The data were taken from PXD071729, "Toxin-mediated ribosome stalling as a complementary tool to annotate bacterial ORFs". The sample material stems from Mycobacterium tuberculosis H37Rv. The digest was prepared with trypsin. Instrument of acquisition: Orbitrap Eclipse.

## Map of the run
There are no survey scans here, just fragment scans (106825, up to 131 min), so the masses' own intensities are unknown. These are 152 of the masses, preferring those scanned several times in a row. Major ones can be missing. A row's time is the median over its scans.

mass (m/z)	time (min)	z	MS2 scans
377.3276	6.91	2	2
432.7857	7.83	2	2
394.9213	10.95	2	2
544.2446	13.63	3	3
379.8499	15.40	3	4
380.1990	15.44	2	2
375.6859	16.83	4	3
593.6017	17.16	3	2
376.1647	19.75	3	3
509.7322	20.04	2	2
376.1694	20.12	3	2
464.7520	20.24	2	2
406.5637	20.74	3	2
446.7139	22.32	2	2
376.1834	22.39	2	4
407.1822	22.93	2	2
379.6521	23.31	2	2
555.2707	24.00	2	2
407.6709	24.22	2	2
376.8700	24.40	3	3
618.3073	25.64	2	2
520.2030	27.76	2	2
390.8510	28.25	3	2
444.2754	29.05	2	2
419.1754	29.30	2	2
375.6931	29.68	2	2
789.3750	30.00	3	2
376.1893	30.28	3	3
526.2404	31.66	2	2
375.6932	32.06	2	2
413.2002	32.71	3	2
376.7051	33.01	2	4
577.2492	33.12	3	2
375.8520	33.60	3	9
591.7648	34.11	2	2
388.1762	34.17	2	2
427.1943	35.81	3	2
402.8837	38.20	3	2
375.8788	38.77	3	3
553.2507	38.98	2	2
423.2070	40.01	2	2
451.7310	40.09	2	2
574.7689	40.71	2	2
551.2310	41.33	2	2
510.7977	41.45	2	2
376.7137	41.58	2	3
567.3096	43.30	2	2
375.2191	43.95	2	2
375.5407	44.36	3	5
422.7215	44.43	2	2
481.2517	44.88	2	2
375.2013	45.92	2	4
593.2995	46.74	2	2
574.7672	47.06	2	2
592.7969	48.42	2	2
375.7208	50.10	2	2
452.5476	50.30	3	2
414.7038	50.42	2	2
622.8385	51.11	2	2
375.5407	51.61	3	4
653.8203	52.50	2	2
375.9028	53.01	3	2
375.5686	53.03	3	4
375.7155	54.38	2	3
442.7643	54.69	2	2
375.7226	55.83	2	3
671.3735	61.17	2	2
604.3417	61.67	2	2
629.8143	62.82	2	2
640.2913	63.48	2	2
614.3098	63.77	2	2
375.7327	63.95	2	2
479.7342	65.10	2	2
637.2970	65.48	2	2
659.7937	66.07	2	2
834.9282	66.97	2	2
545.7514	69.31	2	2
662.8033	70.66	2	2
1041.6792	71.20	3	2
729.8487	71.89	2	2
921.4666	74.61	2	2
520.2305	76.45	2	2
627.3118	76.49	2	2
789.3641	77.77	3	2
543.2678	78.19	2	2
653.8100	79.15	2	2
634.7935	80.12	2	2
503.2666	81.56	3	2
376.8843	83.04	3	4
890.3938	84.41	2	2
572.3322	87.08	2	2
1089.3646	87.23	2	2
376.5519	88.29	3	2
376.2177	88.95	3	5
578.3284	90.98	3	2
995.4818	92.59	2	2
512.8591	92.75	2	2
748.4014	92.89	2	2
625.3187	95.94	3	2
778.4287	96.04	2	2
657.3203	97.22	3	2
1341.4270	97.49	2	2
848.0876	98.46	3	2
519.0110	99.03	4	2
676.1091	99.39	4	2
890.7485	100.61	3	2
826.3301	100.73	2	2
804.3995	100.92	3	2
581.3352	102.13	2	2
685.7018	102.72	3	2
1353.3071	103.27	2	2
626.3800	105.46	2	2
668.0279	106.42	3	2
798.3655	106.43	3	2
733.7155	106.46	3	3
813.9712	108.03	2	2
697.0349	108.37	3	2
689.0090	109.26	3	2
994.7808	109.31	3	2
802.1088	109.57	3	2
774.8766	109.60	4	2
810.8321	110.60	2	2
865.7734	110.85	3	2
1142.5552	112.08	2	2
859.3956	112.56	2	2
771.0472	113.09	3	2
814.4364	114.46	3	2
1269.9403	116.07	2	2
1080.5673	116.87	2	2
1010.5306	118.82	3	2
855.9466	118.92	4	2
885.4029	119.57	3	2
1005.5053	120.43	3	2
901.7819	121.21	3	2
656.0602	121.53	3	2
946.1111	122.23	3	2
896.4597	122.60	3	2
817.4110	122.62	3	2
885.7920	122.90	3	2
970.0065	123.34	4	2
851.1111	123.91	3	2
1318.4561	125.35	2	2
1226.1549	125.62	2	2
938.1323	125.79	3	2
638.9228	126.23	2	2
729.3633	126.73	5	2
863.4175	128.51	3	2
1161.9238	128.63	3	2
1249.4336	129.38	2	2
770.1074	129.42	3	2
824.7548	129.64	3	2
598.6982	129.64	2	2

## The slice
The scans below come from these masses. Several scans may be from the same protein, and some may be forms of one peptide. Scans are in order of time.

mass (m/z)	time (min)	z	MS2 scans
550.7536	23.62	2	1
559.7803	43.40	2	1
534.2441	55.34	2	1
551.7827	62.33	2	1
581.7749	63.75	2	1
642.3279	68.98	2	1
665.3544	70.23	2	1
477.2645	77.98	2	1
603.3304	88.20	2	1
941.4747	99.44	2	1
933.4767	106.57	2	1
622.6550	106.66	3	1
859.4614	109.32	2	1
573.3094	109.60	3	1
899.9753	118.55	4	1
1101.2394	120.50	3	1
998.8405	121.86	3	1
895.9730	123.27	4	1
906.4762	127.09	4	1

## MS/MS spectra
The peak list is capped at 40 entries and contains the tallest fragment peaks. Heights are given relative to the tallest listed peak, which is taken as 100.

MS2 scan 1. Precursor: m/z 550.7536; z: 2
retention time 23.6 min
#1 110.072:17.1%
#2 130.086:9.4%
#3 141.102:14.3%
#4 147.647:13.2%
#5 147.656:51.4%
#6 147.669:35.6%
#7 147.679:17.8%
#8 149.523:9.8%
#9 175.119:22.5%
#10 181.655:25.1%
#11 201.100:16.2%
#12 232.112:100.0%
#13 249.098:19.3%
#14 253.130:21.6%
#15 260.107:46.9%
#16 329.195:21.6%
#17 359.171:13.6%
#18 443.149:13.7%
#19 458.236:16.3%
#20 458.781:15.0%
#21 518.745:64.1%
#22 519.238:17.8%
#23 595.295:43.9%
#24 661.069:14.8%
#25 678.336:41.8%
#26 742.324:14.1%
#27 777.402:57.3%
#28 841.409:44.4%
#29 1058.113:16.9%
Proposed peptides:
1. C[+57.0215]VVM[+15.9949]HEGPR, near certain
Peak annotations:
#1 110.072:17.1% "H immonium"
#2 130.086:9.4% "n/a"
#3 141.102:14.3% "n/a"
#4 147.647:13.2% "n/a"
#5 147.656:51.4% "n/a"
#6 147.669:35.6% "n/a"
#7 147.679:17.8% "n/a"
#8 149.523:9.8% "n/a"
#9 175.119:22.5% "y1"
#10 181.655:25.1% "n/a"
#11 201.100:16.2% "n/a"
#12 232.112:100.0% "a2"
#13 249.098:19.3% "n/a"
#14 253.130:21.6% "n/a"
#15 260.107:46.9% "b2"
#16 329.195:21.6% "y3"
#17 359.171:13.6% "b3"
#18 443.149:13.7% "n/a"
#19 458.236:16.3% "y4"
#20 458.781:15.0% "n/a"
#21 518.745:64.1% "n/a"
#22 519.238:17.8% "n/a"
#23 595.295:43.9% "y5"
#24 661.069:14.8% "n/a"
#25 678.336:41.8% "y6-CH4SO"
#26 742.324:14.1% "y6"
#27 777.402:57.3% "y7-CH4SO"
#28 841.409:44.4% "y7"
#29 1058.113:16.9% "n/a"

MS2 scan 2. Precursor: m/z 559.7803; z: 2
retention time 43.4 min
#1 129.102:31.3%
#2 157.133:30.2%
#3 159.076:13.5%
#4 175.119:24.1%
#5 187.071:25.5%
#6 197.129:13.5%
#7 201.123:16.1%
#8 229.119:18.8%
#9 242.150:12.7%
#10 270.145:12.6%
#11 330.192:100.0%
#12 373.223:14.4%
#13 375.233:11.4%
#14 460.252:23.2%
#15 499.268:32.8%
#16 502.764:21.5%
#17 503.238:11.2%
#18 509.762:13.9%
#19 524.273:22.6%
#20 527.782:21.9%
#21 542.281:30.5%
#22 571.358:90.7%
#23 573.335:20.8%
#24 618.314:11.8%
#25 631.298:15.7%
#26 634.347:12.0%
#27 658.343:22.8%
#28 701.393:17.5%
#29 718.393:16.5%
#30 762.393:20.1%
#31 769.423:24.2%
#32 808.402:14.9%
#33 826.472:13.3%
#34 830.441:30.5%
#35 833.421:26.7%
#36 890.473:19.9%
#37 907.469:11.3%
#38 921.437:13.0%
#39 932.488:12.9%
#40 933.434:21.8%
Proposed peptides:
1. GEVDM[+15.9949]PVTVR, near certain
Peak annotations:
#1 129.102:31.3% "n/a"
#2 157.133:30.2% "n/a"
#3 159.076:13.5% "a2"
#4 175.119:24.1% "y1"
#5 187.071:25.5% "b2"
#6 197.129:13.5% "n/a"
#7 201.123:16.1% "n/a"
#8 229.119:18.8% "n/a"
#9 242.150:12.7% "n/a"
#10 270.145:12.6% "n/a"
#11 330.192:100.0% "n/a"
#12 373.223:14.4% "n/a"
#13 375.233:11.4% "y3"
#14 460.252:23.2% "n/a"
#15 499.268:32.8% "n/a"
#16 502.764:21.5% "n/a"
#17 503.238:11.2% "n/a"
#18 509.762:13.9% "n/a"
#19 524.273:22.6% "n/a"
#20 527.782:21.9% "precursor-CH4SO²⁺"
#21 542.281:30.5% "n/a"
#22 571.358:90.7% "y5"
#23 573.335:20.8% "n/a"
#24 618.314:11.8% "n/a"
#25 631.298:15.7% "n/a"
#26 634.347:12.0% "n/a"
#27 658.343:22.8% "n/a"
#28 701.393:17.5% "n/a"
#29 718.393:16.5% "y6"
#30 762.393:20.1% "n/a"
#31 769.423:24.2% "y7-CH4SO"
#32 808.402:14.9% "n/a"
#33 826.472:13.3% "n/a"
#34 830.441:30.5% "n/a"
#35 833.421:26.7% "y7"
#36 890.473:19.9% "n/a"
#37 907.469:11.3% "n/a"
#38 921.437:13.0% "n/a"
#39 932.488:12.9% "y8"
#40 933.434:21.8% "n/a"

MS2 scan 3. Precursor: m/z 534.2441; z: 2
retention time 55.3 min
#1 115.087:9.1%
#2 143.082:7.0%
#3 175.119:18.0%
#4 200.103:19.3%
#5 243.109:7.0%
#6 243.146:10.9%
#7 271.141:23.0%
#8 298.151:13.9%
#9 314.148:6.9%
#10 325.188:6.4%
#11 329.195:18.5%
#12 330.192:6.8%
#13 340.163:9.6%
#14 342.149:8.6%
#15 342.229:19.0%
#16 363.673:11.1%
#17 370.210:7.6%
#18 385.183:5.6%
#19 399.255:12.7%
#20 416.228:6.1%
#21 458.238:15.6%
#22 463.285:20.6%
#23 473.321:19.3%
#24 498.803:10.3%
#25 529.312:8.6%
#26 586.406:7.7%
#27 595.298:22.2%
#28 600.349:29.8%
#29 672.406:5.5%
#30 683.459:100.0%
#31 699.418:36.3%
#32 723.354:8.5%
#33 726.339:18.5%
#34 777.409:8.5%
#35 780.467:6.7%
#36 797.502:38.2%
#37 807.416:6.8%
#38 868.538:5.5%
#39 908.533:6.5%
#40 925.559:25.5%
Against scan 1, this peptide measures about 33.02 Da lighter. Recurring here: scan 1's y1, y3, y4 and y5.
Proposed peptides:
1. C[+39.9949]VVMHEGPR, likely
Peak annotations:
#1 115.087:9.1% "n/a"
#2 143.082:7.0% "n/a"
#3 175.119:18.0% "y1"
#4 200.103:19.3% "n/a"
#5 243.109:7.0% "n/a"
#6 243.146:10.9% "n/a"
#7 271.141:23.0% "n/a"
#8 298.151:13.9% "y5²⁺"
#9 314.148:6.9% "n/a"
#10 325.188:6.4% "n/a"
#11 329.195:18.5% "y3"
#12 330.192:6.8% "n/a"
#13 340.163:9.6% "n/a"
#14 342.149:8.6% "b3"
#15 342.229:19.0% "n/a"
#16 363.673:11.1% "y6²⁺"
#17 370.210:7.6% "n/a"
#18 385.183:5.6% "n/a"
#19 399.255:12.7% "n/a"
#20 416.228:6.1% "n/a"
#21 458.238:15.6% "y4"
#22 463.285:20.6% "n/a"
#23 473.321:19.3% "n/a"
#24 498.803:10.3% "n/a"
#25 529.312:8.6% "n/a"
#26 586.406:7.7% "n/a"
#27 595.298:22.2% "y5"
#28 600.349:29.8% "n/a"
#29 672.406:5.5% "n/a"
#30 683.459:100.0% "n/a"
#31 699.418:36.3% "n/a"
#32 723.354:8.5% "n/a"
#33 726.339:18.5% "y6"
#34 777.409:8.5% "n/a"
#35 780.467:6.7% "n/a"
#36 797.502:38.2% "n/a"
#37 807.416:6.8% "n/a"
#38 868.538:5.5% "n/a"
#39 908.533:6.5% "n/a"
#40 925.559:25.5% "n/a"

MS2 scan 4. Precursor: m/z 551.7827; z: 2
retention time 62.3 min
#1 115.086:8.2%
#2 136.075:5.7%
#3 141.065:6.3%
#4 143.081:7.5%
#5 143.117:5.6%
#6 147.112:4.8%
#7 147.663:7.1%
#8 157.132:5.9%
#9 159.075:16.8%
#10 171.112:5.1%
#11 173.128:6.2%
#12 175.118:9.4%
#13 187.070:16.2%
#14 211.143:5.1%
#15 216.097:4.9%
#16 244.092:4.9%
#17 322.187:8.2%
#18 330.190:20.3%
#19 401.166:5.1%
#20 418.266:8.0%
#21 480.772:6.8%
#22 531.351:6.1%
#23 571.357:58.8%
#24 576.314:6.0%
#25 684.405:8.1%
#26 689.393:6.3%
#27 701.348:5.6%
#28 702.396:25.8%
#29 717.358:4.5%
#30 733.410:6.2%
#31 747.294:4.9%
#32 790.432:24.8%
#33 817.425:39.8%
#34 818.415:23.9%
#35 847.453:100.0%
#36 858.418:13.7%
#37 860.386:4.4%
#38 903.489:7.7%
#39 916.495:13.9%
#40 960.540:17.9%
Compared with scan 2, the neutral mass is about 16.00 Da lighter. The peaks in common include scan 2's b2, y1 and y5. Shifted by that mass: scan 2's y6 to 702.396, y7 to 817.425, y8 to 916.495.
Proposed peptides:
1. GEVDMPVTVR, near certain
Peak annotations:
#1 115.086:8.2% "n/a"
#2 136.075:5.7% "n/a"
#3 141.065:6.3% "n/a"
#4 143.081:7.5% "n/a"
#5 143.117:5.6% "n/a"
#6 147.112:4.8% "n/a"
#7 147.663:7.1% "n/a"
#8 157.132:5.9% "n/a"
#9 159.075:16.8% "a2"
#10 171.112:5.1% "n/a"
#11 173.128:6.2% "n/a"
#12 175.118:9.4% "y1"
#13 187.070:16.2% "b2"
#14 211.143:5.1% "n/a"
#15 216.097:4.9% "n/a"
#16 244.092:4.9% "n/a"
#17 322.187:8.2% "n/a"
#18 330.190:20.3% "n/a"
#19 401.166:5.1% "b4"
#20 418.266:8.0% "n/a"
#21 480.772:6.8% "n/a"
#22 531.351:6.1% "n/a"
#23 571.357:58.8% "y5"
#24 576.314:6.0% "n/a"
#25 684.405:8.1% "n/a"
#26 689.393:6.3% "n/a"
#27 701.348:5.6% "n/a"
#28 702.396:25.8% "y6"
#29 717.358:4.5% "n/a"
#30 733.410:6.2% "n/a"
#31 747.294:4.9% "n/a"
#32 790.432:24.8% "n/a"
#33 817.425:39.8% "y7"
#34 818.415:23.9% "n/a"
#35 847.453:100.0% "n/a"
#36 858.418:13.7% "n/a"
#37 860.386:4.4% "n/a"
#38 903.489:7.7% "n/a"
#39 916.495:13.9% "y8"
#40 960.540:17.9% "n/a"
Probable second peptide in the scan: AALGGSDISAIK [z=2] - b2 143.081, y1 147.112, y4 418.266, y5 531.351, y7 733.410, y8 790.432, y9 847.453, y10 960.540

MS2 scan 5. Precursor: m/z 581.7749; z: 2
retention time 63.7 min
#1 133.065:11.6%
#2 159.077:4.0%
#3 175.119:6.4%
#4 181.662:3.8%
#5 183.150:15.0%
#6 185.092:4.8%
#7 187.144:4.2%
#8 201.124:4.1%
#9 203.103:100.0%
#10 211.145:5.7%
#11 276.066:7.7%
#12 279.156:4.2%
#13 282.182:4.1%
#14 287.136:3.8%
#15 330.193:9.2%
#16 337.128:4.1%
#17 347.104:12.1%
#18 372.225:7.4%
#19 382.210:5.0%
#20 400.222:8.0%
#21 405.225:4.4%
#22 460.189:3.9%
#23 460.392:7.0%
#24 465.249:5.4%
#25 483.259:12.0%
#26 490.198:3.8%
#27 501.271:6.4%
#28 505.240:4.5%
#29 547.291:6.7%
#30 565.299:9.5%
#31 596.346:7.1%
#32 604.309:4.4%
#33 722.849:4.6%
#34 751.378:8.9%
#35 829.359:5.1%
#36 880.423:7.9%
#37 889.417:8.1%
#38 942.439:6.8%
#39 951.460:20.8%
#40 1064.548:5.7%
Proposed peptides:
1. TGAGLTIC[+57.0215]DAPS, near certain
Peak annotations:
#1 133.065:11.6% "n/a"
#2 159.077:4.0% "b2"
#3 175.119:6.4% "n/a"
#4 181.662:3.8% "n/a"
#5 183.150:15.0% "n/a"
#6 185.092:4.8% "y2-H2O"
#7 187.144:4.2% "n/a"
#8 201.124:4.1% "n/a"
#9 203.103:100.0% "y2"
#10 211.145:5.7% "n/a"
#11 276.066:7.7% "int(C[+57.0215]D)"
#12 279.156:4.2% "n/a"
#13 282.182:4.1% "n/a"
#14 287.136:3.8% "b4"
#15 330.193:9.2% "n/a"
#16 337.128:4.1% "n/a"
#17 347.104:12.1% "int(C[+57.0215]DA)"
#18 372.225:7.4% "a5"
#19 382.210:5.0% "b5-H2O"
#20 400.222:8.0% "b5"
#21 405.225:4.4% "n/a"
#22 460.189:3.9% "int(IC[+57.0215]DA)"
#23 460.392:7.0% "n/a"
#24 465.249:5.4% "n/a"
#25 483.259:12.0% "b6-H2O"
#26 490.198:3.8% "int(TIC[+57.0215]D)"
#27 501.271:6.4% "b6"
#28 505.240:4.5% "n/a"
#29 547.291:6.7% "n/a"
#30 565.299:9.5% "n/a"
#31 596.346:7.1% "b7-H2O"
#32 604.309:4.4% "n/a"
#33 722.849:4.6% "n/a"
#34 751.378:8.9% "n/a"
#35 829.359:5.1% "n/a"
#36 880.423:7.9% "n/a"
#37 889.417:8.1% "b9"
#38 942.439:6.8% "b10-H2O"
#39 951.460:20.8% "n/a"
#40 1064.548:5.7% "n/a"

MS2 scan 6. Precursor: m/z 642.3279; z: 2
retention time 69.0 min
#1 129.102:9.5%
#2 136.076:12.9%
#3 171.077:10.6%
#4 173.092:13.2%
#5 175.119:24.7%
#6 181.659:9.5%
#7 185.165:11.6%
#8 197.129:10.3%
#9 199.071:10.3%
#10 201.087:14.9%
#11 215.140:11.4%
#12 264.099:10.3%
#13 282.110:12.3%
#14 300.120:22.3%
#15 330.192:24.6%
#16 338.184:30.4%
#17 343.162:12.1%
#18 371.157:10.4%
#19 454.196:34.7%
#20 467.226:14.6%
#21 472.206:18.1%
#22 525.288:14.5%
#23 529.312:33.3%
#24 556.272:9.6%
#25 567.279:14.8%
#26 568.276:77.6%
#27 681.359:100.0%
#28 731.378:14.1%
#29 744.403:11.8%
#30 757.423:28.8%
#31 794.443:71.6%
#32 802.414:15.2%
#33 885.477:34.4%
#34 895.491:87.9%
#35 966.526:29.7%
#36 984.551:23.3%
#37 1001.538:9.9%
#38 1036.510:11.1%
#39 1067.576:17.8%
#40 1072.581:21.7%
Proposed peptides:
1. ESTATLITEYR, near certain
Peak annotations:
#1 129.102:9.5% "n/a"
#2 136.076:12.9% "Y immonium"
#3 171.077:10.6% "n/a"
#4 173.092:13.2% "int(TA)"
#5 175.119:24.7% "y1"
#6 181.659:9.5% "n/a"
#7 185.165:11.6% "n/a"
#8 197.129:10.3% "int(TL-H2O)"
#9 199.071:10.3% "b2-H2O"
#10 201.087:14.9% "n/a"
#11 215.140:11.4% "int(TL)"
#12 264.099:10.3% "n/a"
#13 282.110:12.3% "n/a"
#14 300.120:22.3% "b3-H2O"
#15 330.192:24.6% "n/a"
#16 338.184:30.4% "y2"
#17 343.162:12.1% "n/a"
#18 371.157:10.4% "b4-H2O"
#19 454.196:34.7% "n/a"
#20 467.226:14.6% "y3"
#21 472.206:18.1% "b5-H2O"
#22 525.288:14.5% "y9-H2O²⁺"
#23 529.312:33.3% "n/a"
#24 556.272:9.6% "n/a"
#25 567.279:14.8% "n/a"
#26 568.276:77.6% "y4"
#27 681.359:100.0% "y5"
#28 731.378:14.1% "n/a"
#29 744.403:11.8% "n/a"
#30 757.423:28.8% "n/a"
#31 794.443:71.6% "y6"
#32 802.414:15.2% "n/a"
#33 885.477:34.4% "n/a"
#34 895.491:87.9% "y7"
#35 966.526:29.7% "y8"
#36 984.551:23.3% "n/a"
#37 1001.538:9.9% "n/a"
#38 1036.510:11.1% "n/a"
#39 1067.576:17.8% "y9"
#40 1072.581:21.7% "n/a"

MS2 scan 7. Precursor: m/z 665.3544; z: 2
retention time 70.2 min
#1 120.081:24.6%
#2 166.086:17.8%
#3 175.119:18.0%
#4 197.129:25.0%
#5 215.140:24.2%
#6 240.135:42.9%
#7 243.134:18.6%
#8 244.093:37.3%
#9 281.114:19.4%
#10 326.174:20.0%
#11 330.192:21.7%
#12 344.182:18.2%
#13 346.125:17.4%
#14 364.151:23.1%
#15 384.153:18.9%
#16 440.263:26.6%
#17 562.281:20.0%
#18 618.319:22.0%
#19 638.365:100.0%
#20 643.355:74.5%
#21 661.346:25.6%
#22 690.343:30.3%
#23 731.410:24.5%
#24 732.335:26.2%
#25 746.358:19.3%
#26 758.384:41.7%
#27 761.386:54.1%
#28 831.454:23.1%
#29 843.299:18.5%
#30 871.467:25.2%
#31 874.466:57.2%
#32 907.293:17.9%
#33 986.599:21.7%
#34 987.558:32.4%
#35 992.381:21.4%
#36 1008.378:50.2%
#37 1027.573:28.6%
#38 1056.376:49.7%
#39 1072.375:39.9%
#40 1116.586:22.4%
Proposed peptides:
1. LEADGLLVSEQR, likely
Peak annotations:
#1 120.081:24.6% "n/a"
#2 166.086:17.8% "n/a"
#3 175.119:18.0% "y1"
#4 197.129:25.0% "n/a"
#5 215.140:24.2% "a2"
#6 240.135:42.9% "n/a"
#7 243.134:18.6% "b2"
#8 244.093:37.3% "n/a"
#9 281.114:19.4% "n/a"
#10 326.174:20.0% "n/a"
#11 330.192:21.7% "n/a"
#12 344.182:18.2% "n/a"
#13 346.125:17.4% "n/a"
#14 364.151:23.1% "n/a"
#15 384.153:18.9% "n/a"
#16 440.263:26.6% "n/a"
#17 562.281:20.0% "n/a"
#18 618.319:22.0% "y5"
#19 638.365:100.0% "n/a"
#20 643.355:74.5% "n/a"
#21 661.346:25.6% "n/a"
#22 690.343:30.3% "n/a"
#23 731.410:24.5% "y6"
#24 732.335:26.2% "n/a"
#25 746.358:19.3% "n/a"
#26 758.384:41.7% "n/a"
#27 761.386:54.1% "n/a"
#28 831.454:23.1% "n/a"
#29 843.299:18.5% "n/a"
#30 871.467:25.2% "n/a"
#31 874.466:57.2% "n/a"
#32 907.293:17.9% "n/a"
#33 986.599:21.7% "n/a"
#34 987.558:32.4% "n/a"
#35 992.381:21.4% "n/a"
#36 1008.378:50.2% "n/a"
#37 1027.573:28.6% "n/a"
#38 1056.376:49.7% "n/a"
#39 1072.375:39.9% "n/a"
#40 1116.586:22.4% "n/a"
Probable second peptide in the scan: ATEPVAVVGIGC[+57.0215]R [z=2] - y5 562.281, y6 661.346, y8 831.454, y10 1027.573

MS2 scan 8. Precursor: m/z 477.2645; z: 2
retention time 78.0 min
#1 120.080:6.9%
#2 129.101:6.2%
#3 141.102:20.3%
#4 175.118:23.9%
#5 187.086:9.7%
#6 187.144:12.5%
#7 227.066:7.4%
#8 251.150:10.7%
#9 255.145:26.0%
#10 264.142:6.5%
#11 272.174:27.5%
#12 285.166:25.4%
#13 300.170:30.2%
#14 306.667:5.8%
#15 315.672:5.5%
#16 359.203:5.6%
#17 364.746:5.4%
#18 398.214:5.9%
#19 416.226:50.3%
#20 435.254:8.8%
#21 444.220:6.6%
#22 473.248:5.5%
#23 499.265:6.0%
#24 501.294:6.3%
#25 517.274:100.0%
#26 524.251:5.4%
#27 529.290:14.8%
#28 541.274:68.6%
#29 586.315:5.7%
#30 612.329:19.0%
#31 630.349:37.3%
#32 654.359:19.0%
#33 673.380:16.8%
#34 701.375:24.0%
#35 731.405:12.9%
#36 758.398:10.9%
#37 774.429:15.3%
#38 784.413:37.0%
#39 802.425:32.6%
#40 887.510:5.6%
Proposed peptides:
1. LWLPGPDR, near certain
Peak annotations:
#1 120.080:6.9% "n/a"
#2 129.101:6.2% "n/a"
#3 141.102:20.3% "n/a"
#4 175.118:23.9% "y1"
#5 187.086:9.7% "n/a"
#6 187.144:12.5% "n/a"
#7 227.066:7.4% "n/a"
#8 251.150:10.7% "n/a"
#9 255.145:26.0% "n/a"
#10 264.142:6.5% "n/a"
#11 272.174:27.5% "a2"
#12 285.166:25.4% "n/a"
#13 300.170:30.2% "b2"
#14 306.667:5.8% "n/a"
#15 315.672:5.5% "n/a"
#16 359.203:5.6% "n/a"
#17 364.746:5.4% "n/a"
#18 398.214:5.9% "n/a"
#19 416.226:50.3% "n/a"
#20 435.254:8.8% "n/a"
#21 444.220:6.6% "y4"
#22 473.248:5.5% "n/a"
#23 499.265:6.0% "n/a"
#24 501.294:6.3% "n/a"
#25 517.274:100.0% "n/a"
#26 524.251:5.4% "y5-NH3"
#27 529.290:14.8% "n/a"
#28 541.274:68.6% "y5"
#29 586.315:5.7% "n/a"
#30 612.329:19.0% "n/a"
#31 630.349:37.3% "n/a"
#32 654.359:19.0% "y6"
#33 673.380:16.8% "n/a"
#34 701.375:24.0% "n/a"
#35 731.405:12.9% "n/a"
#36 758.398:10.9% "n/a"
#37 774.429:15.3% "n/a"
#38 784.413:37.0% "n/a"
#39 802.425:32.6% "n/a"
#40 887.510:5.6% "n/a"
Probable second peptide in the scan: RQPFTATITGSPR [z=3] - b2 285.166, y3 359.203, y4 416.226, y5 517.274, b4 529.290, b6 701.375, y7 731.405, b7 802.425

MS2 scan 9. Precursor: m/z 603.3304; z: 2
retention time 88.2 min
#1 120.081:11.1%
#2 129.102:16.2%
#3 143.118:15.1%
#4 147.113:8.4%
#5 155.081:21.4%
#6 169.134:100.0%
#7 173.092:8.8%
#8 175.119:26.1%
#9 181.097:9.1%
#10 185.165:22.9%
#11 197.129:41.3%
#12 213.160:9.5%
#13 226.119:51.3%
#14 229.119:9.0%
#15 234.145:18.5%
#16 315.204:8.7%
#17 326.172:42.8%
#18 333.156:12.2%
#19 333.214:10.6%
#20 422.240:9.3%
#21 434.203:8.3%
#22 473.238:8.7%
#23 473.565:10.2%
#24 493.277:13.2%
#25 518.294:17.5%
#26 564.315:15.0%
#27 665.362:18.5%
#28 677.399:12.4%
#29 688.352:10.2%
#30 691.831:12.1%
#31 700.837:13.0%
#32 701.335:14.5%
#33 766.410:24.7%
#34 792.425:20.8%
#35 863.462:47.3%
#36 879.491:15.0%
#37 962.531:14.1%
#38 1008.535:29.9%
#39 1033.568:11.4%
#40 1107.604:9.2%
Proposed peptides:
1. ATAVADIAAQFK, near certain
Peak annotations:
#1 120.081:11.1% "F immonium"
#2 129.102:16.2% "y1-H2O"
#3 143.118:15.1% "n/a"
#4 147.113:8.4% "y1"
#5 155.081:21.4% "b2-H2O"
#6 169.134:100.0% "n/a"
#7 173.092:8.8% "b2"
#8 175.119:26.1% "n/a"
#9 181.097:9.1% "n/a"
#10 185.165:22.9% "n/a"
#11 197.129:41.3% "n/a"
#12 213.160:9.5% "n/a"
#13 226.119:51.3% "b3-H2O"
#14 229.119:9.0% "n/a"
#15 234.145:18.5% "n/a"
#16 315.204:8.7% "n/a"
#17 326.172:42.8% "n/a"
#18 333.156:12.2% "n/a"
#19 333.214:10.6% "n/a"
#20 422.240:9.3% "y3"
#21 434.203:8.3% "n/a"
#22 473.238:8.7% "n/a"
#23 473.565:10.2% "n/a"
#24 493.277:13.2% "y4"
#25 518.294:17.5% "n/a"
#26 564.315:15.0% "y5"
#27 665.362:18.5% "n/a"
#28 677.399:12.4% "y6"
#29 688.352:10.2% "n/a"
#30 691.831:12.1% "n/a"
#31 700.837:13.0% "n/a"
#32 701.335:14.5% "n/a"
#33 766.410:24.7% "b9-H2O"
#34 792.425:20.8% "y7"
#35 863.462:47.3% "y8"
#36 879.491:15.0% "n/a"
#37 962.531:14.1% "y9"
#38 1008.535:29.9% "n/a"
#39 1033.568:11.4% "y10"
#40 1107.604:9.2% "n/a"

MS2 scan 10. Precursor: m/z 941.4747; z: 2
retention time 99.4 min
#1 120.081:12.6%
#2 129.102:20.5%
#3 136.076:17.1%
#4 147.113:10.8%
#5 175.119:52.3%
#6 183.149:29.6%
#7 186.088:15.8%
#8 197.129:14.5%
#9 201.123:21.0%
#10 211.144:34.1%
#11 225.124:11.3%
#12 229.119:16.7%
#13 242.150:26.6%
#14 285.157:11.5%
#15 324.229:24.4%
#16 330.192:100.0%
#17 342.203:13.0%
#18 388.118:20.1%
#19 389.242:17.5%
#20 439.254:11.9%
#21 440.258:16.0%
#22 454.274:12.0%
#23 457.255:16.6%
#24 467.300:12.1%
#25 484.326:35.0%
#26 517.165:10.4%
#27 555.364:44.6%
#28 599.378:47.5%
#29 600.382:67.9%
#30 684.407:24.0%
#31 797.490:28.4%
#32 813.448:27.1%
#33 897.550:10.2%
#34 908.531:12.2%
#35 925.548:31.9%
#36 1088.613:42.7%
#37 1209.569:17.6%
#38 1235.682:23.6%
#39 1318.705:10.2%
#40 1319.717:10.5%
Proposed peptides:
1. IQEEM[+15.9949]FYQLEAPVLR, near certain
Peak annotations:
#1 120.081:12.6% "F immonium"
#2 129.102:20.5% "n/a"
#3 136.076:17.1% "Y immonium"
#4 147.113:10.8% "n/a"
#5 175.119:52.3% "y1"
#6 183.149:29.6% "n/a"
#7 186.088:15.8% "n/a"
#8 197.129:14.5% "n/a"
#9 201.123:21.0% "n/a"
#10 211.144:34.1% "n/a"
#11 225.124:11.3% "b2-NH3"
#12 229.119:16.7% "n/a"
#13 242.150:26.6% "b2"
#14 285.157:11.5% "n/a"
#15 324.229:24.4% "n/a"
#16 330.192:100.0% "n/a"
#17 342.203:13.0% "n/a"
#18 388.118:20.1% "n/a"
#19 389.242:17.5% "n/a"
#20 439.254:11.9% "n/a"
#21 440.258:16.0% "n/a"
#22 454.274:12.0% "y8-H2O²⁺"
#23 457.255:16.6% "n/a"
#24 467.300:12.1% "y4-NH3"
#25 484.326:35.0% "y4"
#26 517.165:10.4% "n/a"
#27 555.364:44.6% "y5"
#28 599.378:47.5% "n/a"
#29 600.382:67.9% "n/a"
#30 684.407:24.0% "y6"
#31 797.490:28.4% "y7"
#32 813.448:27.1% "n/a"
#33 897.550:10.2% "n/a"
#34 908.531:12.2% "y8-NH3"
#35 925.548:31.9% "y8"
#36 1088.613:42.7% "y9"
#37 1209.569:17.6% "n/a"
#38 1235.682:23.6% "y10"
#39 1318.705:10.2% "n/a"
#40 1319.717:10.5% "n/a"

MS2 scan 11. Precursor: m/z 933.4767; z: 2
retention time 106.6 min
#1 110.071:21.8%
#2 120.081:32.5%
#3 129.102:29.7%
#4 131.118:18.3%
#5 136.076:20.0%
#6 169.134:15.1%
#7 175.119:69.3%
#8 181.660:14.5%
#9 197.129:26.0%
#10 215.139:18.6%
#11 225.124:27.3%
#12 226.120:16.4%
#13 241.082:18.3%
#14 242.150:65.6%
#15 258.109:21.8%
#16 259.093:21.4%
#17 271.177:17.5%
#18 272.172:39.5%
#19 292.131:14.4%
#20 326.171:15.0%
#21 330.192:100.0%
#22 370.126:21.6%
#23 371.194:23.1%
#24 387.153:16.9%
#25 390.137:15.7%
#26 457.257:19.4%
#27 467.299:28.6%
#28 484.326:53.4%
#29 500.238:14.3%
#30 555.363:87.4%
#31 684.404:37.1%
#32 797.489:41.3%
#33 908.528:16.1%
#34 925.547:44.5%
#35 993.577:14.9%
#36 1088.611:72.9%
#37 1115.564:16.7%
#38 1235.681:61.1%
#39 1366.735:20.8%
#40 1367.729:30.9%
Relative to scan 10, the neutral mass is about 16.00 Da lighter. Recurring here: that scan's y1, y4, y5, y6, y7, y8, y9 and y10.
Proposed peptides:
1. IQEEMFYQLEAPVLR, near certain
Peak annotations:
#1 110.071:21.8% "n/a"
#2 120.081:32.5% "F immonium"
#3 129.102:29.7% "n/a"
#4 131.118:18.3% "n/a"
#5 136.076:20.0% "Y immonium"
#6 169.134:15.1% "int(PV-CO)"
#7 175.119:69.3% "y1"
#8 181.660:14.5% "n/a"
#9 197.129:26.0% "int(PV)"
#10 215.139:18.6% "n/a"
#11 225.124:27.3% "b2-NH3"
#12 226.120:16.4% "n/a"
#13 241.082:18.3% "int(EE-H2O)"
#14 242.150:65.6% "b2"
#15 258.109:21.8% "int(QE)"
#16 259.093:21.4% "int(EE)"
#17 271.177:17.5% "y2-NH3"
#18 272.172:39.5% "n/a"
#19 292.131:14.4% "int(YQ)"
#20 326.171:15.0% "n/a"
#21 330.192:100.0% "n/a"
#22 370.126:21.6% "n/a"
#23 371.194:23.1% "b3"
#24 387.153:16.9% "int(QEE)"
#25 390.137:15.7% "n/a"
#26 457.257:19.4% "n/a"
#27 467.299:28.6% "y4-NH3"
#28 484.326:53.4% "y4"
#29 500.238:14.3% "b4"
#30 555.363:87.4% "y5"
#31 684.404:37.1% "y6"
#32 797.489:41.3% "y7"
#33 908.528:16.1% "y8-NH3"
#34 925.547:44.5% "y8"
#35 993.577:14.9% "n/a"
#36 1088.611:72.9% "y9"
#37 1115.564:16.7% "n/a"
#38 1235.681:61.1% "y10"
#39 1366.735:20.8% "n/a"
#40 1367.729:30.9% "n/a"

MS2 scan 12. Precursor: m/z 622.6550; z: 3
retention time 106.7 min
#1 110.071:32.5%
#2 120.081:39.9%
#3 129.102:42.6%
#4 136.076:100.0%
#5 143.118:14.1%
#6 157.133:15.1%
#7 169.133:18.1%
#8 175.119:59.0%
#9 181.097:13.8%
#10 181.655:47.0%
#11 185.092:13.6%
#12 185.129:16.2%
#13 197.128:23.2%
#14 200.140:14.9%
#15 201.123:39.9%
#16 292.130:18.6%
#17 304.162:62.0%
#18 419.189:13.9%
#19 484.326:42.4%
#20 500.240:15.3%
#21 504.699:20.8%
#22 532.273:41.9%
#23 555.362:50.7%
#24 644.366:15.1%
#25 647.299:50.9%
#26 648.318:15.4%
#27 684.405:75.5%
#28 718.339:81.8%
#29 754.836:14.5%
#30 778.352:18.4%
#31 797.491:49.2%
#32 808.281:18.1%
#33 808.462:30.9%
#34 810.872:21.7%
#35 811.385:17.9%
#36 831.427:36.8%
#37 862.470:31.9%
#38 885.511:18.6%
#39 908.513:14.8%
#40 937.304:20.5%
The same neutral mass as scan 11, in a different charge state and at about the same time. Shared peaks include scan 11's b4, y1, y4, y5, y6 and y7.
Proposed peptides:
1. IQEEMFYQLEAPVLR, near certain
Peak annotations:
#1 110.071:32.5% "n/a"
#2 120.081:39.9% "F immonium"
#3 129.102:42.6% "n/a"
#4 136.076:100.0% "Y immonium"
#5 143.118:14.1% "n/a"
#6 157.133:15.1% "n/a"
#7 169.133:18.1% "n/a"
#8 175.119:59.0% "y1"
#9 181.097:13.8% "n/a"
#10 181.655:47.0% "n/a"
#11 185.092:13.6% "n/a"
#12 185.129:16.2% "n/a"
#13 197.128:23.2% "n/a"
#14 200.140:14.9% "n/a"
#15 201.123:39.9% "n/a"
#16 292.130:18.6% "n/a"
#17 304.162:62.0% "n/a"
#18 419.189:13.9% "n/a"
#19 484.326:42.4% "y4"
#20 500.240:15.3% "b4"
#21 504.699:20.8% "n/a"
#22 532.273:41.9% "n/a"
#23 555.362:50.7% "y5"
#24 644.366:15.1% "n/a"
#25 647.299:50.9% "n/a"
#26 648.318:15.4% "n/a"
#27 684.405:75.5% "y6"
#28 718.339:81.8% "n/a"
#29 754.836:14.5% "n/a"
#30 778.352:18.4% "b6"
#31 797.491:49.2% "y7"
#32 808.281:18.1% "n/a"
#33 808.462:30.9% "n/a"
#34 810.872:21.7% "n/a"
#35 811.385:17.9% "n/a"
#36 831.427:36.8% "n/a"
#37 862.470:31.9% "n/a"
#38 885.511:18.6% "n/a"
#39 908.513:14.8% "y8-NH3"
#40 937.304:20.5% "n/a"

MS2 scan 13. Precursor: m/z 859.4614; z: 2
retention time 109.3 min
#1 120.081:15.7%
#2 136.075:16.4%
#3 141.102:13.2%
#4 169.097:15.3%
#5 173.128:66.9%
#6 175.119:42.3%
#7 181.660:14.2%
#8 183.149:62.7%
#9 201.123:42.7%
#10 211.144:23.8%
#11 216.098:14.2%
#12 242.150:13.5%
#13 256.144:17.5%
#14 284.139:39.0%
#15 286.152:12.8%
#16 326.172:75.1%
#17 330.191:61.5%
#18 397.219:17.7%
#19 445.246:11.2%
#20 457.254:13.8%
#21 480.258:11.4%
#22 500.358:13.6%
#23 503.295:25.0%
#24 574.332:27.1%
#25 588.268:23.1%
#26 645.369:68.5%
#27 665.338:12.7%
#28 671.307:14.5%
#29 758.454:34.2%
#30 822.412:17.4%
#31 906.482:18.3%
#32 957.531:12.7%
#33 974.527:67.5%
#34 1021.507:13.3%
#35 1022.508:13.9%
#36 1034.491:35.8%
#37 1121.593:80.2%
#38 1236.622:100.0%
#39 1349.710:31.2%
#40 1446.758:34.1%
Proposed peptides:
1. SLAPLDFDTIAASIQR, near certain
Peak annotations:
#1 120.081:15.7% "F immonium"
#2 136.075:16.4% "n/a"
#3 141.102:13.2% "int(AP-CO)"
#4 169.097:15.3% "int(AP)"
#5 173.128:66.9% "a2"
#6 175.119:42.3% "y1"
#7 181.660:14.2% "n/a"
#8 183.149:62.7% "int(PL-CO)"
#9 201.123:42.7% "b2"
#10 211.144:23.8% "int(PL)"
#11 216.098:14.2% "n/a"
#12 242.150:13.5% "int(IQ)"
#13 256.144:17.5% "n/a"
#14 284.139:39.0% "n/a"
#15 286.152:12.8% "y2-NH3"
#16 326.172:75.1% "int(PLD)"
#17 330.191:61.5% "n/a"
#18 397.219:17.7% "n/a"
#19 445.246:11.2% "n/a"
#20 457.254:13.8% "n/a"
#21 480.258:11.4% "n/a"
#22 500.358:13.6% "n/a"
#23 503.295:25.0% "y4"
#24 574.332:27.1% "y5"
#25 588.268:23.1% "int(PLDFD)"
#26 645.369:68.5% "y6"
#27 665.338:12.7% "n/a"
#28 671.307:14.5% "n/a"
#29 758.454:34.2% "y7"
#30 822.412:17.4% "n/a"
#31 906.482:18.3% "n/a"
#32 957.531:12.7% "n/a"
#33 974.527:67.5% "y9"
#34 1021.507:13.3% "n/a"
#35 1022.508:13.9% "n/a"
#36 1034.491:35.8% "n/a"
#37 1121.593:80.2% "y10"
#38 1236.622:100.0% "y11"
#39 1349.710:31.2% "y12"
#40 1446.758:34.1% "y13"

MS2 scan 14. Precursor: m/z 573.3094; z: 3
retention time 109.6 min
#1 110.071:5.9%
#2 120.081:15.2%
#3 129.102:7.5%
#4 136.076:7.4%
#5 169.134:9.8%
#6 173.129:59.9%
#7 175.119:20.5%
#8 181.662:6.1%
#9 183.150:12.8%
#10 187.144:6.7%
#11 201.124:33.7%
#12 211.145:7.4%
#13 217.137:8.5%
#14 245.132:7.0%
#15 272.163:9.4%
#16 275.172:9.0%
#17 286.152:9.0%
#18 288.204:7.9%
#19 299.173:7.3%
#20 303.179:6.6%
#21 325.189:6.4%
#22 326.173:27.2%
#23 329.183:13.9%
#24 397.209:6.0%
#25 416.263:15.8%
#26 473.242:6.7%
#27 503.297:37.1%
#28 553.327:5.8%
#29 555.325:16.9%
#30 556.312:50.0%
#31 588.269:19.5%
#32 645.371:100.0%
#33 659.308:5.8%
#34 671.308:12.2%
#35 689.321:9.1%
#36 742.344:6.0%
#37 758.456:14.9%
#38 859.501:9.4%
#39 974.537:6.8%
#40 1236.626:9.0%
Same neutral mass as scan 13, at another charge and at about the same time. Recurring here: that scan's b2, y1, y4, y6, y7, y9 and y11.
Proposed peptides:
1. SLAPLDFDTIAASIQR, near certain
Peak annotations:
#1 110.071:5.9% "n/a"
#2 120.081:15.2% "F immonium"
#3 129.102:7.5% "n/a"
#4 136.076:7.4% "n/a"
#5 169.134:9.8% "n/a"
#6 173.129:59.9% "a2"
#7 175.119:20.5% "y1"
#8 181.662:6.1% "n/a"
#9 183.150:12.8% "int(PL-CO)"
#10 187.144:6.7% "n/a"
#11 201.124:33.7% "b2"
#12 211.145:7.4% "int(PL)"
#13 217.137:8.5% "n/a"
#14 245.132:7.0% "n/a"
#15 272.163:9.4% "b3"
#16 275.172:9.0% "n/a"
#17 286.152:9.0% "y2-NH3"
#18 288.204:7.9% "n/a"
#19 299.173:7.3% "n/a"
#20 303.179:6.6% "y2"
#21 325.189:6.4% "n/a"
#22 326.173:27.2% "int(PLD)"
#23 329.183:13.9% "int(SIQ)"
#24 397.209:6.0% "int(APLD)"
#25 416.263:15.8% "y3"
#26 473.242:6.7% "int(PLDF)"
#27 503.297:37.1% "y4"
#28 553.327:5.8% "n/a"
#29 555.325:16.9% "n/a"
#30 556.312:50.0% "n/a"
#31 588.269:19.5% "int(PLDFD)"
#32 645.371:100.0% "y6"
#33 659.308:5.8% "n/a"
#34 671.308:12.2% "n/a"
#35 689.321:9.1% "int(PLDFDT)"
#36 742.344:6.0% "n/a"
#37 758.456:14.9% "y7"
#38 859.501:9.4% "y8"
#39 974.537:6.8% "y9"
#40 1236.626:9.0% "y11"

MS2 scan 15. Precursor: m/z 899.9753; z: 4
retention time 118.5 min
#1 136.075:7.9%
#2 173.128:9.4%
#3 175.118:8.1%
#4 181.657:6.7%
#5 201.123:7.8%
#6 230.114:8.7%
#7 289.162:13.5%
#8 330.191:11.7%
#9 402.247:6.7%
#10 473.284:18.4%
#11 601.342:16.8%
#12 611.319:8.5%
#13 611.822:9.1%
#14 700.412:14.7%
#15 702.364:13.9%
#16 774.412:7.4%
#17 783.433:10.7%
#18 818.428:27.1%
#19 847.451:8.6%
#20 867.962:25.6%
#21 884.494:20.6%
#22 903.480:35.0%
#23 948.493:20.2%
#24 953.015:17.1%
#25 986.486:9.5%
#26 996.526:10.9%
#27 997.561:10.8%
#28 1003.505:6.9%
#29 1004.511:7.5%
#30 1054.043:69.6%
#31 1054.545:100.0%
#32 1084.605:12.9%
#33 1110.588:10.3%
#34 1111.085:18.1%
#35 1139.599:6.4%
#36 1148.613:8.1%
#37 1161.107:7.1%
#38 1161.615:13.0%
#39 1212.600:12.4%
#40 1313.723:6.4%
Proposed peptides:
1. TQIADRPARPDETLAVAVSDITQSLTM[+15.9949]VQAINR, near certain
Peak annotations:
#1 136.075:7.9% "n/a"
#2 173.128:9.4% "int(SL-CO)"
#3 175.118:8.1% "y1"
#4 181.657:6.7% "n/a"
#5 201.123:7.8% "int(SL)"
#6 230.114:8.7% "b2"
#7 289.162:13.5% "y2"
#8 330.191:11.7% "n/a"
#9 402.247:6.7% "y3"
#10 473.284:18.4% "y4"
#11 601.342:16.8% "y5"
#12 611.319:8.5% "b11²⁺"
#13 611.822:9.1% "b11²⁺ M+1"
#14 700.412:14.7% "y6"
#15 702.364:13.9% "n/a"
#16 774.412:7.4% "b22³⁺"
#17 783.433:10.7% "n/a"
#18 818.428:27.1% "b15²⁺"
#19 847.451:8.6% "y7"
#20 867.962:25.6% "b16²⁺"
#21 884.494:20.6% "y8-CH4SO"
#22 903.480:35.0% "b17²⁺"
#23 948.493:20.2% "y8"
#24 953.015:17.1% "b18²⁺"
#25 986.486:9.5% "n/a"
#26 996.526:10.9% "b19²⁺"
#27 997.561:10.8% "n/a"
#28 1003.505:6.9% "n/a"
#29 1004.511:7.5% "n/a"
#30 1054.043:69.6% "b20²⁺"
#31 1054.545:100.0% "b20²⁺ M+1"
#32 1084.605:12.9% "n/a"
#33 1110.588:10.3% "b21²⁺"
#34 1111.085:18.1% "b21²⁺ M+1"
#35 1139.599:6.4% "n/a"
#36 1148.613:8.1% "y10"
#37 1161.107:7.1% "b22²⁺"
#38 1161.615:13.0% "b22²⁺ M+1"
#39 1212.600:12.4% "n/a"
#40 1313.723:6.4% "y12-CH4SO"

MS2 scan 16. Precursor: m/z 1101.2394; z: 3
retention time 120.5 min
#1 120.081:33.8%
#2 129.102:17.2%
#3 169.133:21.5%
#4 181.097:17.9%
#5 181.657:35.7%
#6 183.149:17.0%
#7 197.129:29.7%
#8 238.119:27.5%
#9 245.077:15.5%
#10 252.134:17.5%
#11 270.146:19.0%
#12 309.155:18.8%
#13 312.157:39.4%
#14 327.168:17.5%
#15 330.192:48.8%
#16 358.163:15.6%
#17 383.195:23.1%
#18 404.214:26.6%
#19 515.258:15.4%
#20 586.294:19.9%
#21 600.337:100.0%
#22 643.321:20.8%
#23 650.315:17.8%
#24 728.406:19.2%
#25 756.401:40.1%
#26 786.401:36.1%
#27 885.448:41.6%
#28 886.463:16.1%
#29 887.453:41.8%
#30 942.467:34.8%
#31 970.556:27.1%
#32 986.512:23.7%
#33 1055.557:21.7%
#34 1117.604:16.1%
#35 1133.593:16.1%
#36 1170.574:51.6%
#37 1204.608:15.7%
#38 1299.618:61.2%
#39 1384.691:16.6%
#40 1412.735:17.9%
Proposed peptides:
1. RAASEAGIEGLDELFVGPTAIAFVTGEPVDAAK, near certain
Peak annotations:
#1 120.081:33.8% "F immonium"
#2 129.102:17.2% "y1-H2O"
#3 169.133:21.5% "int(PV-CO)"
#4 181.097:17.9% "n/a"
#5 181.657:35.7% "n/a"
#6 183.149:17.0% "n/a"
#7 197.129:29.7% "int(PV)"
#8 238.119:27.5% "n/a"
#9 245.077:15.5% "int(DE)"
#10 252.134:17.5% "int(PTA-H2O)"
#11 270.146:19.0% "int(PTA)"
#12 309.155:18.8% "n/a"
#13 312.157:39.4% "int(PVD)"
#14 327.168:17.5% "int(GPTA)"
#15 330.192:48.8% "n/a"
#16 358.163:15.6% "int(LDE)"
#17 383.195:23.1% "int(GEPV)"
#18 404.214:26.6% "y4"
#19 515.258:15.4% "b5"
#20 586.294:19.9% "b6"
#21 600.337:100.0% "y6"
#22 643.321:20.8% "b7"
#23 650.315:17.8% "b13²⁺"
#24 728.406:19.2% "a8"
#25 756.401:40.1% "b8"
#26 786.401:36.1% "y8"
#27 885.448:41.6% "b9"
#28 886.463:16.1% "n/a"
#29 887.453:41.8% "y9"
#30 942.467:34.8% "b10"
#31 970.556:27.1% "n/a"
#32 986.512:23.7% "y10"
#33 1055.557:21.7% "b11"
#34 1117.604:16.1% "n/a"
#35 1133.593:16.1% "y11"
#36 1170.574:51.6% "b12"
#37 1204.608:15.7% "y12"
#38 1299.618:61.2% "b13"
#39 1384.691:16.6% "n/a"
#40 1412.735:17.9% "n/a"

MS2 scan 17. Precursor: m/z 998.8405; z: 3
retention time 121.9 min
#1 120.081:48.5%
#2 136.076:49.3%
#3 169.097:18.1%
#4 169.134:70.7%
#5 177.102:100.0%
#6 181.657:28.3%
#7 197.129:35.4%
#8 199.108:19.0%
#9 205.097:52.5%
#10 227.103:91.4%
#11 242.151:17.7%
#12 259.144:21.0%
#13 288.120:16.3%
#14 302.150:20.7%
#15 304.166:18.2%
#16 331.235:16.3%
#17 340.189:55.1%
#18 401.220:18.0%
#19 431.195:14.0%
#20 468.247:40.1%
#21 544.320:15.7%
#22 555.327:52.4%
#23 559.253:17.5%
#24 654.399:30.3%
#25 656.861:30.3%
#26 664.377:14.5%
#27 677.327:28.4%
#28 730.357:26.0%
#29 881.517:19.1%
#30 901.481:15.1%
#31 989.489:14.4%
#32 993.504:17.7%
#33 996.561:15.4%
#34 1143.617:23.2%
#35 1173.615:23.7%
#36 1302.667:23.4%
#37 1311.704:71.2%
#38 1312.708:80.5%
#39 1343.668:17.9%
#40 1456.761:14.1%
Proposed peptides:
1. GFVPVPEIQFDGFSYPAFDQVVSHLAK, very likely
Peak annotations:
#1 120.081:48.5% "F immonium"
#2 136.076:49.3% "Y immonium"
#3 169.097:18.1% "int(PA)"
#4 169.134:70.7% "int(VP-CO)"
#5 177.102:100.0% "a2"
#6 181.657:28.3% "n/a"
#7 197.129:35.4% "int(VP)"
#8 199.108:19.0% "int(PE-CO)"
#9 205.097:52.5% "b2"
#10 227.103:91.4% "int(PE)"
#11 242.151:17.7% "int(IQ)"
#12 259.144:21.0% "n/a"
#13 288.120:16.3% "n/a"
#14 302.150:20.7% "n/a"
#15 304.166:18.2% "b3"
#16 331.235:16.3% "y3"
#17 340.189:55.1% "int(PEI)"
#18 401.220:18.0% "b4"
#19 431.195:14.0% "int(PAFD)"
#20 468.247:40.1% "int(PEIQ)"
#21 544.320:15.7% "n/a"
#22 555.327:52.4% "y5"
#23 559.253:17.5% "int(PAFDQ)"
#24 654.399:30.3% "y6"
#25 656.861:30.3% "n/a"
#26 664.377:14.5% "n/a"
#27 677.327:28.4% "n/a"
#28 730.357:26.0% "n/a"
#29 881.517:19.1% "y8"
#30 901.481:15.1% "n/a"
#31 989.489:14.4% "n/a"
#32 993.504:17.7% "n/a"
#33 996.561:15.4% "n/a"
#34 1143.617:23.2% "y10"
#35 1173.615:23.7% "n/a"
#36 1302.667:23.4% "n/a"
#37 1311.704:71.2% "y12"
#38 1312.708:80.5% "y12 M+1"
#39 1343.668:17.9% "n/a"
#40 1456.761:14.1% "y13-H2O"

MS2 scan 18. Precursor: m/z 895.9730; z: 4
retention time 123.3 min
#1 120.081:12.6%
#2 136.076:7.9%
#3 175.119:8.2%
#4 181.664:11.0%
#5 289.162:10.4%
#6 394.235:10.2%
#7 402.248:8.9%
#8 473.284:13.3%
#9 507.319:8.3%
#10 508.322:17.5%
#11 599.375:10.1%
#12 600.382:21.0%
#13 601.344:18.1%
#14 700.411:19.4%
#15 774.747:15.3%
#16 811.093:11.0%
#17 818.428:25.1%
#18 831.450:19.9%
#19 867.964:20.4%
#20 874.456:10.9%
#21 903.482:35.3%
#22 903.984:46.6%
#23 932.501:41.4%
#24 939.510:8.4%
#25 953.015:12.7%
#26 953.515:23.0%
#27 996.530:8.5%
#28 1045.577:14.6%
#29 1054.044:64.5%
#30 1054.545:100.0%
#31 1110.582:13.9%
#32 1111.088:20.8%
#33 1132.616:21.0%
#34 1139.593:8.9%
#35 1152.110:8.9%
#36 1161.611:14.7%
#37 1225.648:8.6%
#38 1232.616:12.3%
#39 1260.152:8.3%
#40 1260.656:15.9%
Against scan 15, this peptide measures about 16.01 Da lighter. The peaks in common include scan 15's b20²⁺, b21²⁺, y1, y2, y3, y4, y5 and y6. Shifted by that mass: scan 15's y7 to 831.450, y8 to 932.501, y10 to 1132.616.
Proposed peptides:
1. TQIADRPARPDETLAVAVSDITQSLTMVQAINR, near certain
Peak annotations:
#1 120.081:12.6% "n/a"
#2 136.076:7.9% "n/a"
#3 175.119:8.2% "y1"
#4 181.664:11.0% "n/a"
#5 289.162:10.4% "y2"
#6 394.235:10.2% "n/a"
#7 402.248:8.9% "y3"
#8 473.284:13.3% "y4"
#9 507.319:8.3% "n/a"
#10 508.322:17.5% "n/a"
#11 599.375:10.1% "n/a"
#12 600.382:21.0% "n/a"
#13 601.344:18.1% "y5"
#14 700.411:19.4% "y6"
#15 774.747:15.3% "n/a"
#16 811.093:11.0% "n/a"
#17 818.428:25.1% "b15²⁺"
#18 831.450:19.9% "y7"
#19 867.964:20.4% "b16²⁺"
#20 874.456:10.9% "n/a"
#21 903.482:35.3% "b17²⁺"
#22 903.984:46.6% "b17²⁺ M+1"
#23 932.501:41.4% "y8"
#24 939.510:8.4% "n/a"
#25 953.015:12.7% "b18²⁺"
#26 953.515:23.0% "b18²⁺ M+1"
#27 996.530:8.5% "b19²⁺"
#28 1045.577:14.6% "y9"
#29 1054.044:64.5% "b20²⁺"
#30 1054.545:100.0% "b20²⁺ M+1"
#31 1110.582:13.9% "b21²⁺"
#32 1111.088:20.8% "b21²⁺ M+1"
#33 1132.616:21.0% "y10"
#34 1139.593:8.9% "n/a"
#35 1152.110:8.9% "b22-H2O²⁺"
#36 1161.611:14.7% "n/a"
#37 1225.648:8.6% "n/a"
#38 1232.616:12.3% "n/a"
#39 1260.152:8.3% "b24-NH3²⁺"
#40 1260.656:15.9% "b24-NH3²⁺ M+1"

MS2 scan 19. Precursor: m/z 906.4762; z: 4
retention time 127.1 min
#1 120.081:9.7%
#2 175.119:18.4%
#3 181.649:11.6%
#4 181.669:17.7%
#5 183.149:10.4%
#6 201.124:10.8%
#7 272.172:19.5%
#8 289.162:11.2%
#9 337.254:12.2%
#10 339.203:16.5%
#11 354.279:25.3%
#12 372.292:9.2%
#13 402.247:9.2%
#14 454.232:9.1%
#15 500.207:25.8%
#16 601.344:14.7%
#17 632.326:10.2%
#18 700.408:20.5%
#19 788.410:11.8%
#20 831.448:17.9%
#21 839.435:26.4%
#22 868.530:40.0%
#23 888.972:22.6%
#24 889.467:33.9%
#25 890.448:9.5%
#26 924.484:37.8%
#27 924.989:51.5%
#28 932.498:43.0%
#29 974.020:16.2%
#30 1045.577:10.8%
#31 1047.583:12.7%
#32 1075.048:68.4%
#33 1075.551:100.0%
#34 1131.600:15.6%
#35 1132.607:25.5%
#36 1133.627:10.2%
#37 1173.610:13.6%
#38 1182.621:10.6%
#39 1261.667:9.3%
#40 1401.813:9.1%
Relative to scan 18, the neutral mass is about 42.01 Da heavier. The peaks in common include scan 18's y2, y3, y5, y6, y7, y8, y9 and y10. Shifted by that mass, divided by the ion's charge: that scan's b15²⁺ to 839.435, b16²⁺ to 888.972, b17²⁺ to 924.484, b18²⁺ to 974.020, b20²⁺ to 1075.048.
Proposed peptides:
1. [+42.0106]-TQIADRPARPDETLAVAVSDITQSLTMVQAINR, near certain
Peak annotations:
#1 120.081:9.7% "n/a"
#2 175.119:18.4% "y1"
#3 181.649:11.6% "n/a"
#4 181.669:17.7% "n/a"
#5 183.149:10.4% "n/a"
#6 201.124:10.8% "int(SL)"
#7 272.172:19.5% "n/a"
#8 289.162:11.2% "y2"
#9 337.254:12.2% "n/a"
#10 339.203:16.5% "n/a"
#11 354.279:25.3% "n/a"
#12 372.292:9.2% "n/a"
#13 402.247:9.2% "y3"
#14 454.232:9.1% "n/a"
#15 500.207:25.8% "n/a"
#16 601.344:14.7% "y5"
#17 632.326:10.2% "b11²⁺"
#18 700.408:20.5% "y6"
#19 788.410:11.8% "b22³⁺"
#20 831.448:17.9% "y7"
#21 839.435:26.4% "b15²⁺"
#22 868.530:40.0% "n/a"
#23 888.972:22.6% "b16²⁺"
#24 889.467:33.9% "b16²⁺ M+1"
#25 890.448:9.5% "n/a"
#26 924.484:37.8% "b17²⁺"
#27 924.989:51.5% "b17²⁺ M+1"
#28 932.498:43.0% "y8"
#29 974.020:16.2% "b18²⁺"
#30 1045.577:10.8% "y9"
#31 1047.583:12.7% "n/a"
#32 1075.048:68.4% "b20²⁺"
#33 1075.551:100.0% "b20²⁺ M+1"
#34 1131.600:15.6% "b21²⁺"
#35 1132.607:25.5% "y10"
#36 1133.627:10.2% "n/a"
#37 1173.610:13.6% "b22-NH3²⁺"
#38 1182.621:10.6% "n/a"
#39 1261.667:9.3% "n/a"
#40 1401.813:9.1% "n/a"

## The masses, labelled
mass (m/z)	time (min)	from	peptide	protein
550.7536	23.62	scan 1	C[+57.0215]VVM[+15.9949]HEGPR	bkdB
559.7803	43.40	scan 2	GEVDM[+15.9949]PVTVR	bkdB
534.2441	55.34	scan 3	C[+39.9949]VVMHEGPR (uncertain)	bkdB, if the peptide is right
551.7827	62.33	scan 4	GEVDMPVTVR	bkdB
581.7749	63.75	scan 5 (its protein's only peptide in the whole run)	TGAGLTIC[+57.0215]DAPS	Possible conserved proline rich membrane protein (O06170) (rests on one peptide)
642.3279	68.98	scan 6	ESTATLITEYR	rplJ
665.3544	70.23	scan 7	LEADGLLVSEQR (uncertain)	Rv3488, if the peptide is right
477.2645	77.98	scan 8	LWLPGPDR	bkdB
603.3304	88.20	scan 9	ATAVADIAAQFK	rplJ
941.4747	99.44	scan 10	IQEEM[+15.9949]FYQLEAPVLR	bkdB
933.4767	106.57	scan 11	IQEEMFYQLEAPVLR	bkdB
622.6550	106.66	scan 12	IQEEMFYQLEAPVLR	bkdB
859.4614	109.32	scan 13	SLAPLDFDTIAASIQR	bkdB
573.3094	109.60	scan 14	SLAPLDFDTIAASIQR	bkdB
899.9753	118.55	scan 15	TQIADRPARPDETLAVAVSDITQSLTM[+15.9949]VQAINR	bkdB
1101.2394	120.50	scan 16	RAASEAGIEGLDELFVGPTAIAFVTGEPVDAAK	rplJ
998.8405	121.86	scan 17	GFVPVPEIQFDGFSYPAFDQVVSHLAK	bkdB
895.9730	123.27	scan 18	TQIADRPARPDETLAVAVSDITQSLTMVQAINR	bkdB
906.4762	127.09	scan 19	[+42.0106]-TQIADRPARPDETLAVAVSDITQSLTMVQAINR	bkdB

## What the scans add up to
- Scans 1, 2, 4, 8, 10, 11, 12, 13, 14, 15, 17, 18 and 19: 7 peptides of 3-methyl-2-oxobutanoate dehydrogenase subunit beta (bkdB, P9WIS1). These scans cover residues 2-34, 96-122, 129-138, 260-275, 279-287, 299-313 and 329-336 of its 348 residues. Scan 3 may belong here too.
- Scans 6, 9 and 16: 3 peptides of Large ribosomal subunit protein uL10 (rplJ, P9WHE7). These scans cover residues 7-29 and 59-91 of its 178 residues.